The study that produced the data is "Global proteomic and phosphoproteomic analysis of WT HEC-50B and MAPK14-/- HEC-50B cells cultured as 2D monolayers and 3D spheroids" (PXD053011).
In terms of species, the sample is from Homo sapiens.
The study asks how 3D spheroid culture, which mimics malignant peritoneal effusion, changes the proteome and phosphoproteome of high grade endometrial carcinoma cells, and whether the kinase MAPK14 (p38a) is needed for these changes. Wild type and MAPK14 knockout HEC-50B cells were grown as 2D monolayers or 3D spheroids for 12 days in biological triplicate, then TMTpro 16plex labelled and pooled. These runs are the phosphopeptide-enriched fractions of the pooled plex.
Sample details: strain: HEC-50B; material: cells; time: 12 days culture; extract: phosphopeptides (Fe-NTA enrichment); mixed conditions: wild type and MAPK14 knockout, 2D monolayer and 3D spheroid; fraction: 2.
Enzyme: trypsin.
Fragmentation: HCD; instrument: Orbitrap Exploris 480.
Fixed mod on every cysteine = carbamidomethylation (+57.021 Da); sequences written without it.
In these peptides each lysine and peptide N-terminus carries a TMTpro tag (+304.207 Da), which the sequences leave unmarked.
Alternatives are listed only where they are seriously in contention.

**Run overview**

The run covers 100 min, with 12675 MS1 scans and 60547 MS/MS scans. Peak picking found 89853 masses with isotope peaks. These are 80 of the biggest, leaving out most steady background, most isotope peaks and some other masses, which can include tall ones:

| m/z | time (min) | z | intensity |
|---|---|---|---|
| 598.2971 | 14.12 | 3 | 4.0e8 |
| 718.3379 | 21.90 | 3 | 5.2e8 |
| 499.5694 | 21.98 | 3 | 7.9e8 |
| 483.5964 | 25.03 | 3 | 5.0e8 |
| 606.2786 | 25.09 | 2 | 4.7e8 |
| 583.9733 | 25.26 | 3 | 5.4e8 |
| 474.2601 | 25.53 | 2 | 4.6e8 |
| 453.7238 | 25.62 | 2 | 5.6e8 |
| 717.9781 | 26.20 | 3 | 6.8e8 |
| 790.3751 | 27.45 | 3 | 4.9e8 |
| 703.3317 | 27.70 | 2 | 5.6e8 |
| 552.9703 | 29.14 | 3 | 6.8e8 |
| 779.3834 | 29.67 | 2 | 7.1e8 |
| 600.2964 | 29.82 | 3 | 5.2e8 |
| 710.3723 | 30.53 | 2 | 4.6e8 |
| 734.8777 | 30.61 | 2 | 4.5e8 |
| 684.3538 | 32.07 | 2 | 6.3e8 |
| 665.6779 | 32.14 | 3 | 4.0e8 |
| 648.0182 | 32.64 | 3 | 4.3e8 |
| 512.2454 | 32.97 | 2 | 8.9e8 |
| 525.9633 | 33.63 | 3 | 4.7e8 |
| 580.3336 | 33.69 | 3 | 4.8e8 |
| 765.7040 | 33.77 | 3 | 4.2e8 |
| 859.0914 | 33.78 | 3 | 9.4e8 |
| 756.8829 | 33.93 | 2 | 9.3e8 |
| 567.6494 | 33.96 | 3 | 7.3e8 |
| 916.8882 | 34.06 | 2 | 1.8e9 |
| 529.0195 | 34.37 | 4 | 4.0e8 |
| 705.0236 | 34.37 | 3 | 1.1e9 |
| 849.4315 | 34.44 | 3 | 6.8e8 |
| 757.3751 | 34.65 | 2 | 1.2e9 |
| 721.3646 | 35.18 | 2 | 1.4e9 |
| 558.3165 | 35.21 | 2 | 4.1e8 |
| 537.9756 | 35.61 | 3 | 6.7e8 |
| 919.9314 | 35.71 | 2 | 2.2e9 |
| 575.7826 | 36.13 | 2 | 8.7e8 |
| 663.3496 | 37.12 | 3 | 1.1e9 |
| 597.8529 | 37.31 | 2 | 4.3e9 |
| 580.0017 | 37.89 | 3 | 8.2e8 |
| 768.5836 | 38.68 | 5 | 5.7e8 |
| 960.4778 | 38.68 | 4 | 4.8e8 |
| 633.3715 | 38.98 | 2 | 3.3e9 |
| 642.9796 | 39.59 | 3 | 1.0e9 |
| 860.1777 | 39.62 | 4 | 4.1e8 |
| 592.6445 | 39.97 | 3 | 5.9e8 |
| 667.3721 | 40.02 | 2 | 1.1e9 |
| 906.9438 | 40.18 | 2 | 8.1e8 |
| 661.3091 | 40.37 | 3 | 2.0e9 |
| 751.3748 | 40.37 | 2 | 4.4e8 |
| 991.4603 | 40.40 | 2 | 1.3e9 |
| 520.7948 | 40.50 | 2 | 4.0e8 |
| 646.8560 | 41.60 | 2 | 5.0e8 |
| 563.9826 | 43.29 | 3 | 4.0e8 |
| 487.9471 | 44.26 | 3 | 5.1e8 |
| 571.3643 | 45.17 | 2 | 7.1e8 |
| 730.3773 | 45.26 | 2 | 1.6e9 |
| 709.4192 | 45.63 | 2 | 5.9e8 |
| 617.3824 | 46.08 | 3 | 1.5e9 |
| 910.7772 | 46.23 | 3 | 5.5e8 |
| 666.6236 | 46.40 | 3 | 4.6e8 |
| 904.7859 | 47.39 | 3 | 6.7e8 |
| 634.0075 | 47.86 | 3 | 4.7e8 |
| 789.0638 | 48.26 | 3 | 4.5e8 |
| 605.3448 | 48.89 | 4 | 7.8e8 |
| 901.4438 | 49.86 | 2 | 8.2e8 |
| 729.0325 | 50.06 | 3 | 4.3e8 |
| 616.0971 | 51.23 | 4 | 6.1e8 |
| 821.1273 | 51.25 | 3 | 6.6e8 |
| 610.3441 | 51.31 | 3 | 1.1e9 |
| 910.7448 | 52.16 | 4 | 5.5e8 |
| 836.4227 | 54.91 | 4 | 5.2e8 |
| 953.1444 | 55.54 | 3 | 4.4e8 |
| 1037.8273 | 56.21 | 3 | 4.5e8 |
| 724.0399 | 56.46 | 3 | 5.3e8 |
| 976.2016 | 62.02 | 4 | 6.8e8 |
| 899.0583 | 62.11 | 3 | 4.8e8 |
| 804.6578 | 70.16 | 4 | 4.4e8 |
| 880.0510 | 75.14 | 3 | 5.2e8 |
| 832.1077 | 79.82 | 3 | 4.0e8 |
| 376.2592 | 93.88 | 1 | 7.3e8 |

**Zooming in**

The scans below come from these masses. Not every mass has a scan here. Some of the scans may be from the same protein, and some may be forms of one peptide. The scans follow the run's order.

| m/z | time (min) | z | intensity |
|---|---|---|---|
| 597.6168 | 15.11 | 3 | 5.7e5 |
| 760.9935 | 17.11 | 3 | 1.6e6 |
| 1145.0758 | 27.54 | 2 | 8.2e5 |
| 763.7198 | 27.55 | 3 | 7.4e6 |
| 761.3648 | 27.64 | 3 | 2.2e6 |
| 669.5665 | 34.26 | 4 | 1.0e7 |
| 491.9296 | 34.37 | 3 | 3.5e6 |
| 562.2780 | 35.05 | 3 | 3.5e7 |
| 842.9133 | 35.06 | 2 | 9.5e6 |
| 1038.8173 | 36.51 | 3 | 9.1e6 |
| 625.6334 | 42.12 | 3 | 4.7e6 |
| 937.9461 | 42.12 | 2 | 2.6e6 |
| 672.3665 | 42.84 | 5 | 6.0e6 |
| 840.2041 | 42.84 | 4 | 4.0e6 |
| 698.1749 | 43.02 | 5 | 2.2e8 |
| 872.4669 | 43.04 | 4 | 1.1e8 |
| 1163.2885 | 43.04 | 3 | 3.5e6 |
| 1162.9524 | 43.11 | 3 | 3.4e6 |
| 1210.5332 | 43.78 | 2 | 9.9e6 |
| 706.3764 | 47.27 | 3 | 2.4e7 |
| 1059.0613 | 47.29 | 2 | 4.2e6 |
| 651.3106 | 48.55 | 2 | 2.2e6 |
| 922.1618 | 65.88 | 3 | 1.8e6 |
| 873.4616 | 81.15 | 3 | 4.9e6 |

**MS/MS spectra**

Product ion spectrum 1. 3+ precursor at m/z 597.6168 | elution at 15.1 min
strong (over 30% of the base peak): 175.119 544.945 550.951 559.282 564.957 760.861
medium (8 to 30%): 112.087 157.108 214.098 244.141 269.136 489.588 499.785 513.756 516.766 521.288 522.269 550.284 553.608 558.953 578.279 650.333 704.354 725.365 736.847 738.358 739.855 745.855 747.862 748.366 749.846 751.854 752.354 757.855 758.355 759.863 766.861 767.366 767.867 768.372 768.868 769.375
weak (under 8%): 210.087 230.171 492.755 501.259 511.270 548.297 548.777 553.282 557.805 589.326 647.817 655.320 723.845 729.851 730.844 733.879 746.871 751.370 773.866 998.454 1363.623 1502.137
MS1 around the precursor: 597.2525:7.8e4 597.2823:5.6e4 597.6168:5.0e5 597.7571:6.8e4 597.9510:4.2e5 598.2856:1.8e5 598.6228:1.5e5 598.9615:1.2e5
Leading candidate: SEETQERERS[Phospho]R
Confidence: 99%
Not ruled out: nothing close
From: Eukaryotic translation initiation factor 4B (EIF4B, P23588)
Peak annotations:
m/z 112.087: imm(R-NH3)
m/z 157.108: y1-H2O
m/z 175.119: y1
m/z 244.141: y2-H3PO4
m/z 521.288: b2
m/z 522.269: y8-H3PO4++
m/z 564.957: p-H3PO4+++
m/z 650.333: b3
m/z 725.365: b9++
m/z 751.370: b4

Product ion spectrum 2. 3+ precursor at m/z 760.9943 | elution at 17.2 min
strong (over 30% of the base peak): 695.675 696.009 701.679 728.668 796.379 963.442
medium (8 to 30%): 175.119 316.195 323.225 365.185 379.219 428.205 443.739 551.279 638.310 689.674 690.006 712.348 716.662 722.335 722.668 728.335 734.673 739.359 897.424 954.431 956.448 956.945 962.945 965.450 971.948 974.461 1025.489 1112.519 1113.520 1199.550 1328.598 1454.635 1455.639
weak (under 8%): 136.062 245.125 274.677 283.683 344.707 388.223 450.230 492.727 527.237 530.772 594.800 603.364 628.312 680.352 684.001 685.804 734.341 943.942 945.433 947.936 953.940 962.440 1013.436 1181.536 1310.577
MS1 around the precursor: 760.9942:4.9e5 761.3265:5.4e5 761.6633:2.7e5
Leading candidate: S[Phospho]RTGS[Phospho]ESSQTGTSTTSSR
Confidence: 55%
Not ruled out: SRT[Phospho]GS[Phospho]ESSQTGTSTTSSR, probability 40%
These differ only in where the modification sits.
From: Eukaryotic translation initiation factor 4B (EIF4B, P23588)
Peak annotations under the best match:
m/z 175.119: y1
m/z 245.125: y2-NH3
m/z 316.195: b3-H3PO4++
m/z 344.707: b4-H3PO4++
m/z 365.185: b3++
m/z 428.205: b5-H3PO4++
m/z 450.230: y4
m/z 492.727: b6-H3PO4++
m/z 551.279: y5
m/z 628.312: b2
m/z 638.310: y6
m/z 722.335: y7-NH3
m/z 728.335: p-H3PO4+++
m/z 728.668: p-H3PO4+++ 13C
m/z 739.359: y7
m/z 796.379: y8
m/z 897.424: y9
m/z 1025.489: y10
m/z 1112.519: y11
m/z 1113.520: y11 13C
m/z 1181.536: y12-H2O
m/z 1199.550: y12
m/z 1310.577: y13-H2O
m/z 1328.598: y13
m/z 1454.635: y15-H3PO4
m/z 1455.639: y15-H3PO4 13C

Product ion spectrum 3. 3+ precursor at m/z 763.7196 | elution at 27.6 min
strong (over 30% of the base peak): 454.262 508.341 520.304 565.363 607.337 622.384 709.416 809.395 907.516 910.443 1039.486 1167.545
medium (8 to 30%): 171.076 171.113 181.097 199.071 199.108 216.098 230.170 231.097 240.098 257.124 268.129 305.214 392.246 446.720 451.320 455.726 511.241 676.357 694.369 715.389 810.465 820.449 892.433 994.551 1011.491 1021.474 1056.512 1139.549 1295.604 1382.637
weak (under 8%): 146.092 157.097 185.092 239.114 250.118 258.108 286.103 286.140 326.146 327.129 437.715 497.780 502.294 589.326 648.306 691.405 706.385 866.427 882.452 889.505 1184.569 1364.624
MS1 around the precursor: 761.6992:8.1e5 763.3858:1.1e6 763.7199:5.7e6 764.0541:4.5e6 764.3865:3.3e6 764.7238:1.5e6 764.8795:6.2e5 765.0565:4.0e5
Leading candidate: SQSSDTEQQSPTSGGGK
Confidence: 99%
Not ruled out: nothing close
From: Eukaryotic translation initiation factor 4B (EIF4B, P23588)
Peak annotations:
m/z 157.097: internal-SP-CO
m/z 171.113: internal-PT-CO
m/z 181.097: internal-PT-H2O
m/z 185.092: internal-SP
m/z 199.108: internal-PT
m/z 216.098: internal-QS
m/z 231.097: internal-TE
m/z 240.098: internal-EQ-H2O
m/z 257.124: internal-QQ
m/z 258.108: internal-EQ
m/z 268.129: internal-SPT-H2O
m/z 286.140: internal-SPT
m/z 305.214: tag ion
m/z 392.246: b1
m/z 451.320: y1
m/z 454.262: y7++
m/z 497.780: y8++
m/z 502.294: b2-H2O
m/z 508.341: y2
m/z 520.304: b2
m/z 565.363: y3
m/z 589.326: b3-H2O
m/z 607.337: b3
m/z 622.384: y4
m/z 676.357: b4-H2O
m/z 691.405: y5-H2O
m/z 694.369: b4
m/z 709.416: y5
m/z 809.395: b5
m/z 810.465: y6
m/z 882.452: a6
m/z 889.505: y7-H2O
m/z 892.433: b6-H2O
m/z 907.516: y7
m/z 910.443: b6
m/z 994.551: y8
m/z 1011.491: a7
m/z 1021.474: b7-H2O
m/z 1039.486: b7
m/z 1139.549: a8
m/z 1167.545: b8
m/z 1295.604: b9
m/z 1364.624: b10-H2O
m/z 1382.637: b10

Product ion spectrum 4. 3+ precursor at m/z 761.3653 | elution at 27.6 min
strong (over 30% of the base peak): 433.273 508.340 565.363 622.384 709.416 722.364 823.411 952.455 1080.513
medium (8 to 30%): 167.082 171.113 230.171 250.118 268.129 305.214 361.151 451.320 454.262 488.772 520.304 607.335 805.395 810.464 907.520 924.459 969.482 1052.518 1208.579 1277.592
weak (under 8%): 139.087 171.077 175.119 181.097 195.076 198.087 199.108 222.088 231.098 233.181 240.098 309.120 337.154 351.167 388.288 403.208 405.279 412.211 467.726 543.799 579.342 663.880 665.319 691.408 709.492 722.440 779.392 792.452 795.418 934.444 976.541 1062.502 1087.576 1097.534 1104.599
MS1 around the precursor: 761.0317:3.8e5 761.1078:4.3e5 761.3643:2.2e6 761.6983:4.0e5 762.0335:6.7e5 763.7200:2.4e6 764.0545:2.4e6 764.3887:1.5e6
Against scan 3, the neutral mass is about 7.06 Da lighter. Shared peaks include that scan's y1, y2, y3, y4, y5, y6, y7 and y7++.
Leading candidate: QSSDTEQQS[Phospho]PTSGGGK
Confidence: 99%
Not ruled out: nothing close
From: Eukaryotic translation initiation factor 4B (EIF4B, P23588)
Peak annotations:
m/z 171.113: internal-PT-CO
m/z 181.097: internal-PT-H2O
m/z 199.108: internal-PT
m/z 231.098: internal-TE
m/z 305.214: tag ion
m/z 405.279: a1
m/z 433.273: b1
m/z 451.320: y1
m/z 454.262: y7++
m/z 488.772: y8-H3PO4++
m/z 508.340: y2
m/z 520.304: b2
m/z 565.363: y3
m/z 579.342: a3
m/z 607.335: b3
m/z 622.384: y4
m/z 691.408: y5-H2O
m/z 709.416: y5
m/z 722.364: b4
m/z 792.452: y6-H2O
m/z 795.418: a5
m/z 805.395: b5-H2O
m/z 810.464: y6
m/z 823.411: b5
m/z 907.520: y7
m/z 924.459: a6
m/z 934.444: b6-H2O
m/z 952.455: b6
m/z 976.541: y8-H3PO4
m/z 1052.518: a7
m/z 1062.502: b7-H2O
m/z 1080.513: b7
m/z 1104.599: y9-H3PO4
m/z 1208.579: b8
m/z 1277.592: b9-H3PO4

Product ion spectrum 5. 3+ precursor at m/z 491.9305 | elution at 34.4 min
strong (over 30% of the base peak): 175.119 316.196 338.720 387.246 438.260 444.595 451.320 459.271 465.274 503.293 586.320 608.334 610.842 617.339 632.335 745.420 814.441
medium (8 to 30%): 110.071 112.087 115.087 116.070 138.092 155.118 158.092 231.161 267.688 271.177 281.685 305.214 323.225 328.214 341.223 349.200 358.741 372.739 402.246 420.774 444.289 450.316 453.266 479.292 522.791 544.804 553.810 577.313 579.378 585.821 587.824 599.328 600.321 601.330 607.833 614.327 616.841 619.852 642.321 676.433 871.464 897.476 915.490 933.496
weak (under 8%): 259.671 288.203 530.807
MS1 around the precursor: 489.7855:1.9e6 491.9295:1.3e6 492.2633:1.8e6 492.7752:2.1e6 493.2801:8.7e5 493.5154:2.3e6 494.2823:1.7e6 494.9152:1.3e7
Leading candidate: RTS[Phospho]IETNIR
Confidence: 98%
Not ruled out: nothing close
From: POU domain, class 2, transcription factor 1 (POU2F1, P14859) (or a close relative)
Peak annotations:
m/z 112.087: imm(R-NH3)
m/z 158.092: y1-NH3
m/z 175.119: y1
m/z 231.161: b1++
m/z 271.177: y2-NH3
m/z 281.685: b2++
m/z 288.203: y2
m/z 305.214: tag ion
m/z 316.196: b3-H3PO4++
m/z 372.739: b4-H3PO4++
m/z 402.246: y3
m/z 459.271: p-H3PO4+++
m/z 503.293: y4
m/z 544.804: b7-H3PO4++
m/z 614.327: y5-H2O
m/z 632.335: y5
m/z 745.420: y6
m/z 814.441: y7-H3PO4
m/z 915.490: y8-H3PO4

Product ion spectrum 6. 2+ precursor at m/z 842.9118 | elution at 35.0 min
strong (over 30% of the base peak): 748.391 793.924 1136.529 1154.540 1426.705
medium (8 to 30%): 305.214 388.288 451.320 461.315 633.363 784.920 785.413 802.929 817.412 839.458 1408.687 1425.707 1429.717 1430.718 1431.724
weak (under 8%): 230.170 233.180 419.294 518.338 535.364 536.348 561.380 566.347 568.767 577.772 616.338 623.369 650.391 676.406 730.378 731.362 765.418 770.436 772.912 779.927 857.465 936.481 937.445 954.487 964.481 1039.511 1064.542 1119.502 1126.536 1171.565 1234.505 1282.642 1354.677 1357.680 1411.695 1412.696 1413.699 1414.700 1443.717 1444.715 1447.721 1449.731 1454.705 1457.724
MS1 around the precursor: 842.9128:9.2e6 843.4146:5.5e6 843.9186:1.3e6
Leading candidate: RGDDS[Phospho]FGDK
Confidence: 99%
Not ruled out: nothing close
From: Eukaryotic translation initiation factor 4B (EIF4B, P23588)
Peak annotations:
m/z 305.214: tag ion
m/z 451.320: y1
m/z 461.315: b1
m/z 518.338: b2
m/z 566.347: y2
m/z 568.767: b8-H3PO4++
m/z 616.338: b3-NH3
m/z 623.369: y3
m/z 633.363: b3
m/z 730.378: b4-H2O
m/z 731.362: b4-NH3
m/z 748.391: b4
m/z 770.436: y4
m/z 793.924: p-H3PO4++
m/z 817.412: b5-H3PO4
m/z 839.458: y5-H3PO4
m/z 954.487: y6-H3PO4
m/z 964.481: b6-H3PO4
m/z 1126.536: y8-H3PO4
m/z 1136.529: b8-H3PO4
m/z 1234.505: b8

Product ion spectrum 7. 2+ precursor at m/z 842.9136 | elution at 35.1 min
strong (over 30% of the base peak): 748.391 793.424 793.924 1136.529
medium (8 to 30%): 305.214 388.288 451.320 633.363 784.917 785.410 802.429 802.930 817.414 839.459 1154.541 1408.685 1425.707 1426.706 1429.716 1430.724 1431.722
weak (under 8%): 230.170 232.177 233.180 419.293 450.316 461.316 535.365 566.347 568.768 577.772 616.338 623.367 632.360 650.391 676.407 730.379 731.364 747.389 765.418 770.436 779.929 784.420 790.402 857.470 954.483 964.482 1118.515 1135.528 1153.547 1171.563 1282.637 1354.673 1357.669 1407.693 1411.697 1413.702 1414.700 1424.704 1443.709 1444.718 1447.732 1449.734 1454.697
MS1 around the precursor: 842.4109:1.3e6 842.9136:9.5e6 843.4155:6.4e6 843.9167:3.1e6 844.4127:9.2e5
Same precursor as scan 6 and at about the same time. Shared peaks include scan 6's b1, b3, b4, y1, y2, y3 and y4.
Leading candidate: RGDDS[Phospho]FGDK
Confidence: 99%
Not ruled out: nothing close
From: Eukaryotic translation initiation factor 4B (EIF4B, P23588)
Peak annotations:
m/z 305.214: tag ion
m/z 451.320: y1
m/z 461.316: b1
m/z 566.347: y2
m/z 568.768: b8-H3PO4++
m/z 616.338: b3-NH3
m/z 623.367: y3
m/z 633.363: b3
m/z 730.379: b4-H2O
m/z 731.364: b4-NH3
m/z 748.391: b4
m/z 770.436: y4
m/z 793.924: p-H3PO4++
m/z 817.414: b5-H3PO4
m/z 839.459: y5-H3PO4
m/z 954.483: y6-H3PO4
m/z 964.482: b6-H3PO4
m/z 1136.529: b8-H3PO4

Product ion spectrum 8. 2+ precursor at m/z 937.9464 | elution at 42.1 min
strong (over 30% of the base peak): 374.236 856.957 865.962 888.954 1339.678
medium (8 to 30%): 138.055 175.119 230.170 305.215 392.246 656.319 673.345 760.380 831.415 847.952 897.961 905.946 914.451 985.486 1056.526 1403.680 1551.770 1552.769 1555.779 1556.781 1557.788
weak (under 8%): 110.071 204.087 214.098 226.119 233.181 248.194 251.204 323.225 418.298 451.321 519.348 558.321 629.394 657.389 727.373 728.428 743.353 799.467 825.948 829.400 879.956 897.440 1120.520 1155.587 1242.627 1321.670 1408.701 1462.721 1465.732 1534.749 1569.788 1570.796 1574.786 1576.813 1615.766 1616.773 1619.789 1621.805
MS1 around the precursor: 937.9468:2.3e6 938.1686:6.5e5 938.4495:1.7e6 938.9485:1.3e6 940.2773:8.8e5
Leading candidate: S[Phospho]PSVAAM[Oxidation]ASPQLCR
Confidence: 95%
Not ruled out: nothing close
From: Isoform 2 of 3-mercaptopyruvate sulfurtransferase (MPST, P25325-2)
Peak annotations:
m/z 175.119: y1
m/z 305.215: tag ion
m/z 558.321: b3-H3PO4
m/z 656.319: y5-NH3
m/z 657.389: b4-H3PO4
m/z 673.345: y5
m/z 728.428: b5-H3PO4
m/z 743.353: y6-NH3
m/z 760.380: y6
m/z 799.467: b6-H3PO4
m/z 831.415: y7
m/z 888.954: p-H3PO4++
m/z 897.440: b6
m/z 905.946: p-CH4SO++
m/z 914.451: y8-CH4SO
m/z 985.486: y9-CH4SO
m/z 1056.526: y10-CH4SO
m/z 1120.520: y10
m/z 1155.587: y11-CH4SO
m/z 1242.627: y12-CH4SO
m/z 1339.678: y13-CH4SO
m/z 1403.680: y13

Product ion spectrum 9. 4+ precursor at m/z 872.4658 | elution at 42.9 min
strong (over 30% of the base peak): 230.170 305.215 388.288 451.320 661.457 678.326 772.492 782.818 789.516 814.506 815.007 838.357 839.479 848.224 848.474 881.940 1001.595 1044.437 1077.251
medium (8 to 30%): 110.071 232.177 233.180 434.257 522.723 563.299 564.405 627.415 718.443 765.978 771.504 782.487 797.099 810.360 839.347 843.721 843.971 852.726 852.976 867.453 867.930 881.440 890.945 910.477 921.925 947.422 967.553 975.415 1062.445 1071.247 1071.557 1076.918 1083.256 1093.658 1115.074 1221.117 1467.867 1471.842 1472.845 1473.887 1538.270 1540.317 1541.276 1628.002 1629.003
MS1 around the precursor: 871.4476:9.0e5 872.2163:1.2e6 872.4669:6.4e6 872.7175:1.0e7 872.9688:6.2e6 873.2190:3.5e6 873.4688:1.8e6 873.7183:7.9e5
Leading candidate: EEDCHS[Phospho]PTSKPPKPDQPLK
Confidence: 85%
Not ruled out: EEDCHSPTS[Phospho]KPPKPDQPLK, probability 5%; EEDCHSPT[Phospho]SKPPKPDQPLK, probability 5%
These differ only in where the modification sits.
From: Eukaryotic translation initiation factor 4B (EIF4B, P23588)
Peak annotations under the best match:
m/z 110.071: imm(H)
m/z 305.215: tag ion
m/z 434.257: b1
m/z 451.320: y1
m/z 522.723: b6-H3PO4++
m/z 563.299: b2
m/z 564.405: y2
m/z 627.415: internal-KPP
m/z 661.457: y3
m/z 678.326: b3
m/z 718.443: internal-PTSK
m/z 765.978: y8++
m/z 771.504: y4-H2O
m/z 772.492: y4-NH3
m/z 782.487: y13+++
m/z 782.818: y13+++ 13C
m/z 789.516: y4
m/z 810.360: a4
m/z 814.506: y9++
m/z 815.007: y9++ 13C
m/z 838.357: b4
m/z 881.440: b10-H3PO4++
m/z 881.940: b10-H3PO4++ 13C
m/z 947.422: a5
m/z 967.553: internal-PPKPDQ
m/z 975.415: b5
m/z 1001.595: y6
m/z 1044.437: b6-H3PO4
m/z 1628.002: y9
m/z 1629.003: y9 13C

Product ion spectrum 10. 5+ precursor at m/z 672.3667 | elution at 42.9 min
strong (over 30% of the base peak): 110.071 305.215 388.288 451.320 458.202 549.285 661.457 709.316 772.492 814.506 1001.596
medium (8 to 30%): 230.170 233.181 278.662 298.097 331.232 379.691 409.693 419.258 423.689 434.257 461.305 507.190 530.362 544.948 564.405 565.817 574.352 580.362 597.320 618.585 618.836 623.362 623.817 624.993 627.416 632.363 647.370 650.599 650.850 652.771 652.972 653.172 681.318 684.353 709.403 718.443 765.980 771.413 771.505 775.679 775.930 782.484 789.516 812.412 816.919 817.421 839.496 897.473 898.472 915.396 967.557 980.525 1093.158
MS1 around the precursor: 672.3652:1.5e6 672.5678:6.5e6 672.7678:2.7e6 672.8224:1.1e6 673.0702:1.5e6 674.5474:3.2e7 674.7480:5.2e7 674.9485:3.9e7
Relative to scan 9, the neutral mass is about 129.04 Da lighter. Recurring here: scan 9's y1, y2, y3, y4, y6, y8++, y9++ and y13+++. Shifted by that mass: that scan's b3 to 549.285 (b2 here), b4 to 709.316 (b3 here).
Leading candidate: EDCHS[Phospho]PTSKPPKPDQPLK
Confidence: 99%
Not ruled out: nothing close
From: Eukaryotic translation initiation factor 4B (EIF4B, P23588)
Peak annotations:
m/z 110.071: imm(H)
m/z 298.097: internal-CH
m/z 305.215: tag ion
m/z 331.232: y3++
m/z 423.689: b4++
m/z 434.257: b1
m/z 451.320: y1
m/z 458.202: b5-H3PO4++
m/z 507.190: b5++
m/z 530.362: internal-KP
m/z 549.285: b2
m/z 564.405: y2
m/z 627.416: internal-KPP
m/z 652.771: p-H3PO4^5
m/z 652.972: p-H3PO4^5 13C
m/z 653.172: p-H3PO4^5 13C2
m/z 661.457: y3
m/z 681.318: a3
m/z 709.316: b3
m/z 718.443: internal-PTSK
m/z 765.980: y8++
m/z 771.505: y4-H2O
m/z 772.492: y4-NH3
m/z 782.484: y13+++
m/z 789.516: y4
m/z 814.506: y9++
m/z 816.919: b9-H3PO4++
m/z 817.421: b9-H3PO4++ 13C
m/z 839.496: internal-PPKPD
m/z 915.396: b5-H3PO4
m/z 967.557: internal-PPKPDQ
m/z 1001.596: y6

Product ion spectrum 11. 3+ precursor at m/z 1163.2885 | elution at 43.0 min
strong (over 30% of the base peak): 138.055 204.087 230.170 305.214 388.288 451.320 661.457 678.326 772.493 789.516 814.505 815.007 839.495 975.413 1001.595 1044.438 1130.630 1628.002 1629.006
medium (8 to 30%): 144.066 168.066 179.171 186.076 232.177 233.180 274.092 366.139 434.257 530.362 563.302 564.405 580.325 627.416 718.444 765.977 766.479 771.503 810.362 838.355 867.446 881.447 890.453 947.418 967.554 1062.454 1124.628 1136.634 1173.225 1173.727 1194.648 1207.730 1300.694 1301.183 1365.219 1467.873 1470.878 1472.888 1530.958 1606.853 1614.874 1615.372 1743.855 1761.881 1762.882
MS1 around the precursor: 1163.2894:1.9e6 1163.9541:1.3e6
Leading candidate: EEDCHS[Phospho]PTSKPPKPDQPLK as its M+1 isotope
Confidence: 85%
Not ruled out: EEDCHSPTS[Phospho]KPPKPDQPLK as its M+1 isotope, probability 10%
These differ only in where the modification sits.
From: Eukaryotic translation initiation factor 4B (EIF4B, P23588)
Peak annotations under the best match:
m/z 305.214: tag ion
m/z 434.257: b1
m/z 451.320: y1
m/z 530.362: internal-KP
m/z 563.302: b2
m/z 564.405: y2
m/z 627.416: internal-KPP
m/z 661.457: y3
m/z 678.326: b3
m/z 718.444: internal-PTSK
m/z 765.977: y8++
m/z 766.479: y8++ 13C
m/z 771.503: y4-H2O
m/z 772.493: y4-NH3
m/z 789.516: y4
m/z 810.362: a4
m/z 814.505: y9++
m/z 815.007: y9++ 13C
m/z 838.355: b4
m/z 839.495: internal-PPKPD
m/z 881.447: b10-H3PO4++
m/z 947.418: a5
m/z 967.554: internal-PPKPDQ
m/z 975.413: b5
m/z 1001.595: y6
m/z 1044.438: b6-H3PO4
m/z 1173.225: y13++
m/z 1173.727: y13++ 13C
m/z 1194.648: b13-H3PO4++
m/z 1207.730: y14-H3PO4++
m/z 1300.694: b15-H3PO4++
m/z 1530.958: y8
m/z 1628.002: y9
m/z 1629.006: y9 13C
m/z 1761.881: b10-H3PO4
m/z 1762.882: b10-H3PO4 13C

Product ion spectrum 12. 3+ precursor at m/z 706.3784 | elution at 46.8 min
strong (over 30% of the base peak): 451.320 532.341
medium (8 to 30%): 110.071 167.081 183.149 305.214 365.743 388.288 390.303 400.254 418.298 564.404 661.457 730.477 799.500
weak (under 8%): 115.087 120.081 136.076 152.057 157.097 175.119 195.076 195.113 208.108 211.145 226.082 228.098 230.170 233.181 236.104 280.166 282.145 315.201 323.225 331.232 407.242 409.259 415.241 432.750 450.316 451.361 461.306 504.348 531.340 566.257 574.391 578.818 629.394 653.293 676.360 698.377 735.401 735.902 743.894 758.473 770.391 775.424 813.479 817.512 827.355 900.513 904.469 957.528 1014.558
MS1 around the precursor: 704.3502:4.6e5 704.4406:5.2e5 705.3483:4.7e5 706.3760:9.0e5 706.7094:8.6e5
Leading candidate: INPPSSGGTSSS[Phospho]PIK
Confidence: 98%
Not ruled out: nothing close
From: POU domain, class 2, transcription factor 1 (POU2F1, P14859)
Peak annotations:
m/z 183.149: internal-PI-CO
m/z 195.113: internal-PP
m/z 211.145: internal-PI
m/z 282.145: internal-PPS
m/z 305.214: tag ion
m/z 331.232: y3++
m/z 365.743: y4-H3PO4++
m/z 390.303: a1
m/z 409.259: y5-H3PO4++
m/z 418.298: b1
m/z 451.320: y1
m/z 504.348: a2
m/z 532.341: b2
m/z 564.404: y2
m/z 629.394: b3
m/z 661.457: y3
m/z 730.477: y4-H3PO4
m/z 813.479: b5
m/z 817.512: y5-H3PO4
m/z 900.513: b6
m/z 957.528: b7
m/z 1014.558: b8

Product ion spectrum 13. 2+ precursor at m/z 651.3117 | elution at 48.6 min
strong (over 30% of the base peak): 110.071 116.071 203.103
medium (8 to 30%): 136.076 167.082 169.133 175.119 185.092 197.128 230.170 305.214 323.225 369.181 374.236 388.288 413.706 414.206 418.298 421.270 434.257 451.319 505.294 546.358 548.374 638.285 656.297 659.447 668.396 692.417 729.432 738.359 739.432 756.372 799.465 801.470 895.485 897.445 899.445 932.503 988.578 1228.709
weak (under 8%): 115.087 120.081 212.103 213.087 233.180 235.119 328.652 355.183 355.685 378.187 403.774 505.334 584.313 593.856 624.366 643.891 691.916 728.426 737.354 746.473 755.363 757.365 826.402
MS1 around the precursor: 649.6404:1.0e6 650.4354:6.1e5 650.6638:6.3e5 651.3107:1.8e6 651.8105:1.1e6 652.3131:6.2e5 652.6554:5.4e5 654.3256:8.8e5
Leading candidate: S[Phospho]PSVAAMASP
Confidence: 99%
Not ruled out: nothing close
From: Isoform 2 of 3-mercaptopyruvate sulfurtransferase (MPST, P25325-2)
Peak annotations:
m/z 116.071: y1
m/z 185.092: y2-H2O
m/z 203.103: y2
m/z 305.214: tag ion
m/z 638.285: b3-H2O
m/z 656.297: b3
m/z 728.426: b5-H3PO4
m/z 737.354: b4-H2O
m/z 755.363: b4
m/z 799.465: b6-H3PO4
m/z 826.402: b5
m/z 897.445: b6

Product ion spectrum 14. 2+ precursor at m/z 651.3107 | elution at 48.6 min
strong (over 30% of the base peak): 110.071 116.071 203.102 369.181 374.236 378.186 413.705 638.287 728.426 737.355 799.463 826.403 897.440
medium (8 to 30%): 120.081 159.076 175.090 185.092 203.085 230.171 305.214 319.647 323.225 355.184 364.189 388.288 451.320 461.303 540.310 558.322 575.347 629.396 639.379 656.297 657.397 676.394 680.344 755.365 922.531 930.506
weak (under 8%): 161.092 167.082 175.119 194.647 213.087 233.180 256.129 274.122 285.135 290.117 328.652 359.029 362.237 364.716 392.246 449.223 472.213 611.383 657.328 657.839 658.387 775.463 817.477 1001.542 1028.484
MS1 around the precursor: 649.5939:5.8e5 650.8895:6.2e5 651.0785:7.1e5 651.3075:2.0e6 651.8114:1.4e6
Same precursor as scan 13 and at about the same time. Shared peaks include that scan's b3, b4, b5, b6, y1 and y2.
Leading candidate: S[Phospho]PSVAAMASP
Confidence: 99%
Not ruled out: nothing close
From: Isoform 2 of 3-mercaptopyruvate sulfurtransferase (MPST, P25325-2)
Peak annotations:
m/z 116.071: y1
m/z 159.076: internal-AS
m/z 175.090: internal-AM-CO
m/z 185.092: y2-H2O
m/z 203.085: internal-AM
m/z 203.102: y2
m/z 256.129: y3-H2O
m/z 274.122: internal-AAM
m/z 290.117: internal-MAS
m/z 305.214: tag ion
m/z 472.213: b1
m/z 558.322: b3-H3PO4
m/z 638.287: b3-H2O
m/z 656.297: b3
m/z 728.426: b5-H3PO4
m/z 737.355: b4-H2O
m/z 755.365: b4
m/z 799.463: b6-H3PO4
m/z 826.403: b5
m/z 897.440: b6
m/z 930.506: b7-H3PO4
m/z 1001.542: b8-H3PO4
m/z 1028.484: b7

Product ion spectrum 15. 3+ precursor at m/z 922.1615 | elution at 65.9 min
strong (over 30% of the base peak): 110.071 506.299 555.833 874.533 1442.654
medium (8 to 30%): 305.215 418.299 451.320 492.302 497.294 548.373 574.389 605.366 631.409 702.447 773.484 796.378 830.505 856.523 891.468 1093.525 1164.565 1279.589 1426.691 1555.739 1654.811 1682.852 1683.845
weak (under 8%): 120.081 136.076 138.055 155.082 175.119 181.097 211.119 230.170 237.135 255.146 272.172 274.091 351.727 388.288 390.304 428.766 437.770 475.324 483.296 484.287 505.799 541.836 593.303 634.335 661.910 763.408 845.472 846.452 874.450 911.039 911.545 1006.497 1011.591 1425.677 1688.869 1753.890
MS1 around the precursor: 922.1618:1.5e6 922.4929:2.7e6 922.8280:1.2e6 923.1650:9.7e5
Leading candidate: LGVGAATHVVIYDASDQGLYSAPR
Confidence: 99%
Not ruled out: nothing close
From: Isoform 2 of 3-mercaptopyruvate sulfurtransferase (MPST, P25325-2) (or a close relative)
Peak annotations:
m/z 110.071: imm(H)
m/z 136.076: imm(Y)
m/z 175.119: y1
m/z 237.135: internal-HV
m/z 255.146: y2-NH3
m/z 272.172: y2
m/z 305.215: tag ion
m/z 390.304: a1
m/z 418.299: b1
m/z 475.324: b2
m/z 497.294: b8-H2O++
m/z 506.299: b8++
m/z 555.833: b9++
m/z 574.389: b3
m/z 593.303: y5
m/z 605.366: b10++
m/z 631.409: b4
m/z 661.910: b11++
m/z 702.447: b5
m/z 763.408: y7
m/z 773.484: b6
m/z 856.523: b7-H2O
m/z 874.450: y8-NH3
m/z 874.533: b7
m/z 891.468: y8
m/z 1006.497: y9
m/z 1011.591: b8
m/z 1093.525: y10
m/z 1164.565: y11
m/z 1279.589: y12
m/z 1442.654: y13
m/z 1555.739: y14
m/z 1654.811: y15
m/z 1753.890: y16

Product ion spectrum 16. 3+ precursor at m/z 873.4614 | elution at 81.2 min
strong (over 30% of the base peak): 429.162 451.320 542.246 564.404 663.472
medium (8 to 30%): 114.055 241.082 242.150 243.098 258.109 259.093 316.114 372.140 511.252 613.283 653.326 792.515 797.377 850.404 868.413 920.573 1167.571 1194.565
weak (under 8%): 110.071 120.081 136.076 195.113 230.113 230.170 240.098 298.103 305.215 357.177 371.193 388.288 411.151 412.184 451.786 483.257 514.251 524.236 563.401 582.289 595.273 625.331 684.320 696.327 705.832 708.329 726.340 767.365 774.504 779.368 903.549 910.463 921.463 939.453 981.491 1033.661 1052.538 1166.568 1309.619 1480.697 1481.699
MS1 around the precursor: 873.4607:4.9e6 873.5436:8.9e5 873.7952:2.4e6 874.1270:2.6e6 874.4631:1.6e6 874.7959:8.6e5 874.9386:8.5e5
Leading candidate: unknown

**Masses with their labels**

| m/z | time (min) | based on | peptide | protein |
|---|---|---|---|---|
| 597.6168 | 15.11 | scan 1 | SEETQERERS[Phospho]R | EIF4B |
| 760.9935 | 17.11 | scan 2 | S[Phospho]RTGS[Phospho]ESSQTGTSTTSSR (site uncertain) | EIF4B |
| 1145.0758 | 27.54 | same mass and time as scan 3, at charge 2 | SQSSDTEQQSPTSGGGK | EIF4B |
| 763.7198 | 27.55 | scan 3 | SQSSDTEQQSPTSGGGK | EIF4B |
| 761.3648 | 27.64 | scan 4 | QSSDTEQQS[Phospho]PTSGGGK | EIF4B |
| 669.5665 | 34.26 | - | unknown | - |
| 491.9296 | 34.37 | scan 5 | RTS[Phospho]IETNIR | POU2F1 (or a close relative) |
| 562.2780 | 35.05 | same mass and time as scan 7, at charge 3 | RGDDS[Phospho]FGDK | EIF4B |
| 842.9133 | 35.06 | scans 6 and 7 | RGDDS[Phospho]FGDK | EIF4B |
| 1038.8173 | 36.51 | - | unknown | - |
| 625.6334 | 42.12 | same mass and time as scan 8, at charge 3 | S[Phospho]PSVAAM[Oxidation]ASPQLCR | MPST |
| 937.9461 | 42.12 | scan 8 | S[Phospho]PSVAAM[Oxidation]ASPQLCR | MPST |
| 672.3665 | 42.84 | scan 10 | EDCHS[Phospho]PTSKPPKPDQPLK | EIF4B |
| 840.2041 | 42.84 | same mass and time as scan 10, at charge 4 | EDCHS[Phospho]PTSKPPKPDQPLK | EIF4B |
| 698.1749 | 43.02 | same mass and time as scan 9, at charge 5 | EEDCHS[Phospho]PTSKPPKPDQPLK (site uncertain) | EIF4B |
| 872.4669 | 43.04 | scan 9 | EEDCHS[Phospho]PTSKPPKPDQPLK (site uncertain) | EIF4B |
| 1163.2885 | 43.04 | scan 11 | EEDCHS[Phospho]PTSKPPKPDQPLK as its M+1 isotope (site uncertain) | EIF4B |
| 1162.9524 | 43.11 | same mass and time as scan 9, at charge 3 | EEDCHS[Phospho]PTSKPPKPDQPLK (site uncertain) | EIF4B |
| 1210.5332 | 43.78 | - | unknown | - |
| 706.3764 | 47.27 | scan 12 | INPPSSGGTSSS[Phospho]PIK | POU2F1 |
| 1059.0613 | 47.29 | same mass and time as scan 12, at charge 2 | INPPSSGGTSSS[Phospho]PIK | POU2F1 |
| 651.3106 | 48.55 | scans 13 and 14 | S[Phospho]PSVAAMASP | MPST |
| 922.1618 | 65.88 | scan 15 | LGVGAATHVVIYDASDQGLYSAPR | MPST (or a close relative) |
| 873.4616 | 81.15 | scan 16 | unknown | - |

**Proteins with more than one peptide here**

- Scans 1, 2, 3, 4, 6, 7, 9, 10 and 11: 7 peptides of Eukaryotic translation initiation factor 4B (EIF4B, P23588). These scans cover residues 215-223, 409-435, 454-472 and 495-511 of its 611 residues.
- Scans 5 and 12: 2 peptides of POU domain, class 2, transcription factor 1 (POU2F1, P14859). These scans cover residues 383-391 and 437-451 of its 743 residues. 1 of the peptides could also come from a close relative.
- Scans 8, 13, 14 and 15: 3 peptides of Isoform 2 of 3-mercaptopyruvate sulfurtransferase (MPST, P25325-2). These scans cover residues 15-28 and 109-132 of its 317 residues. 1 of the peptides could also come from a close relative.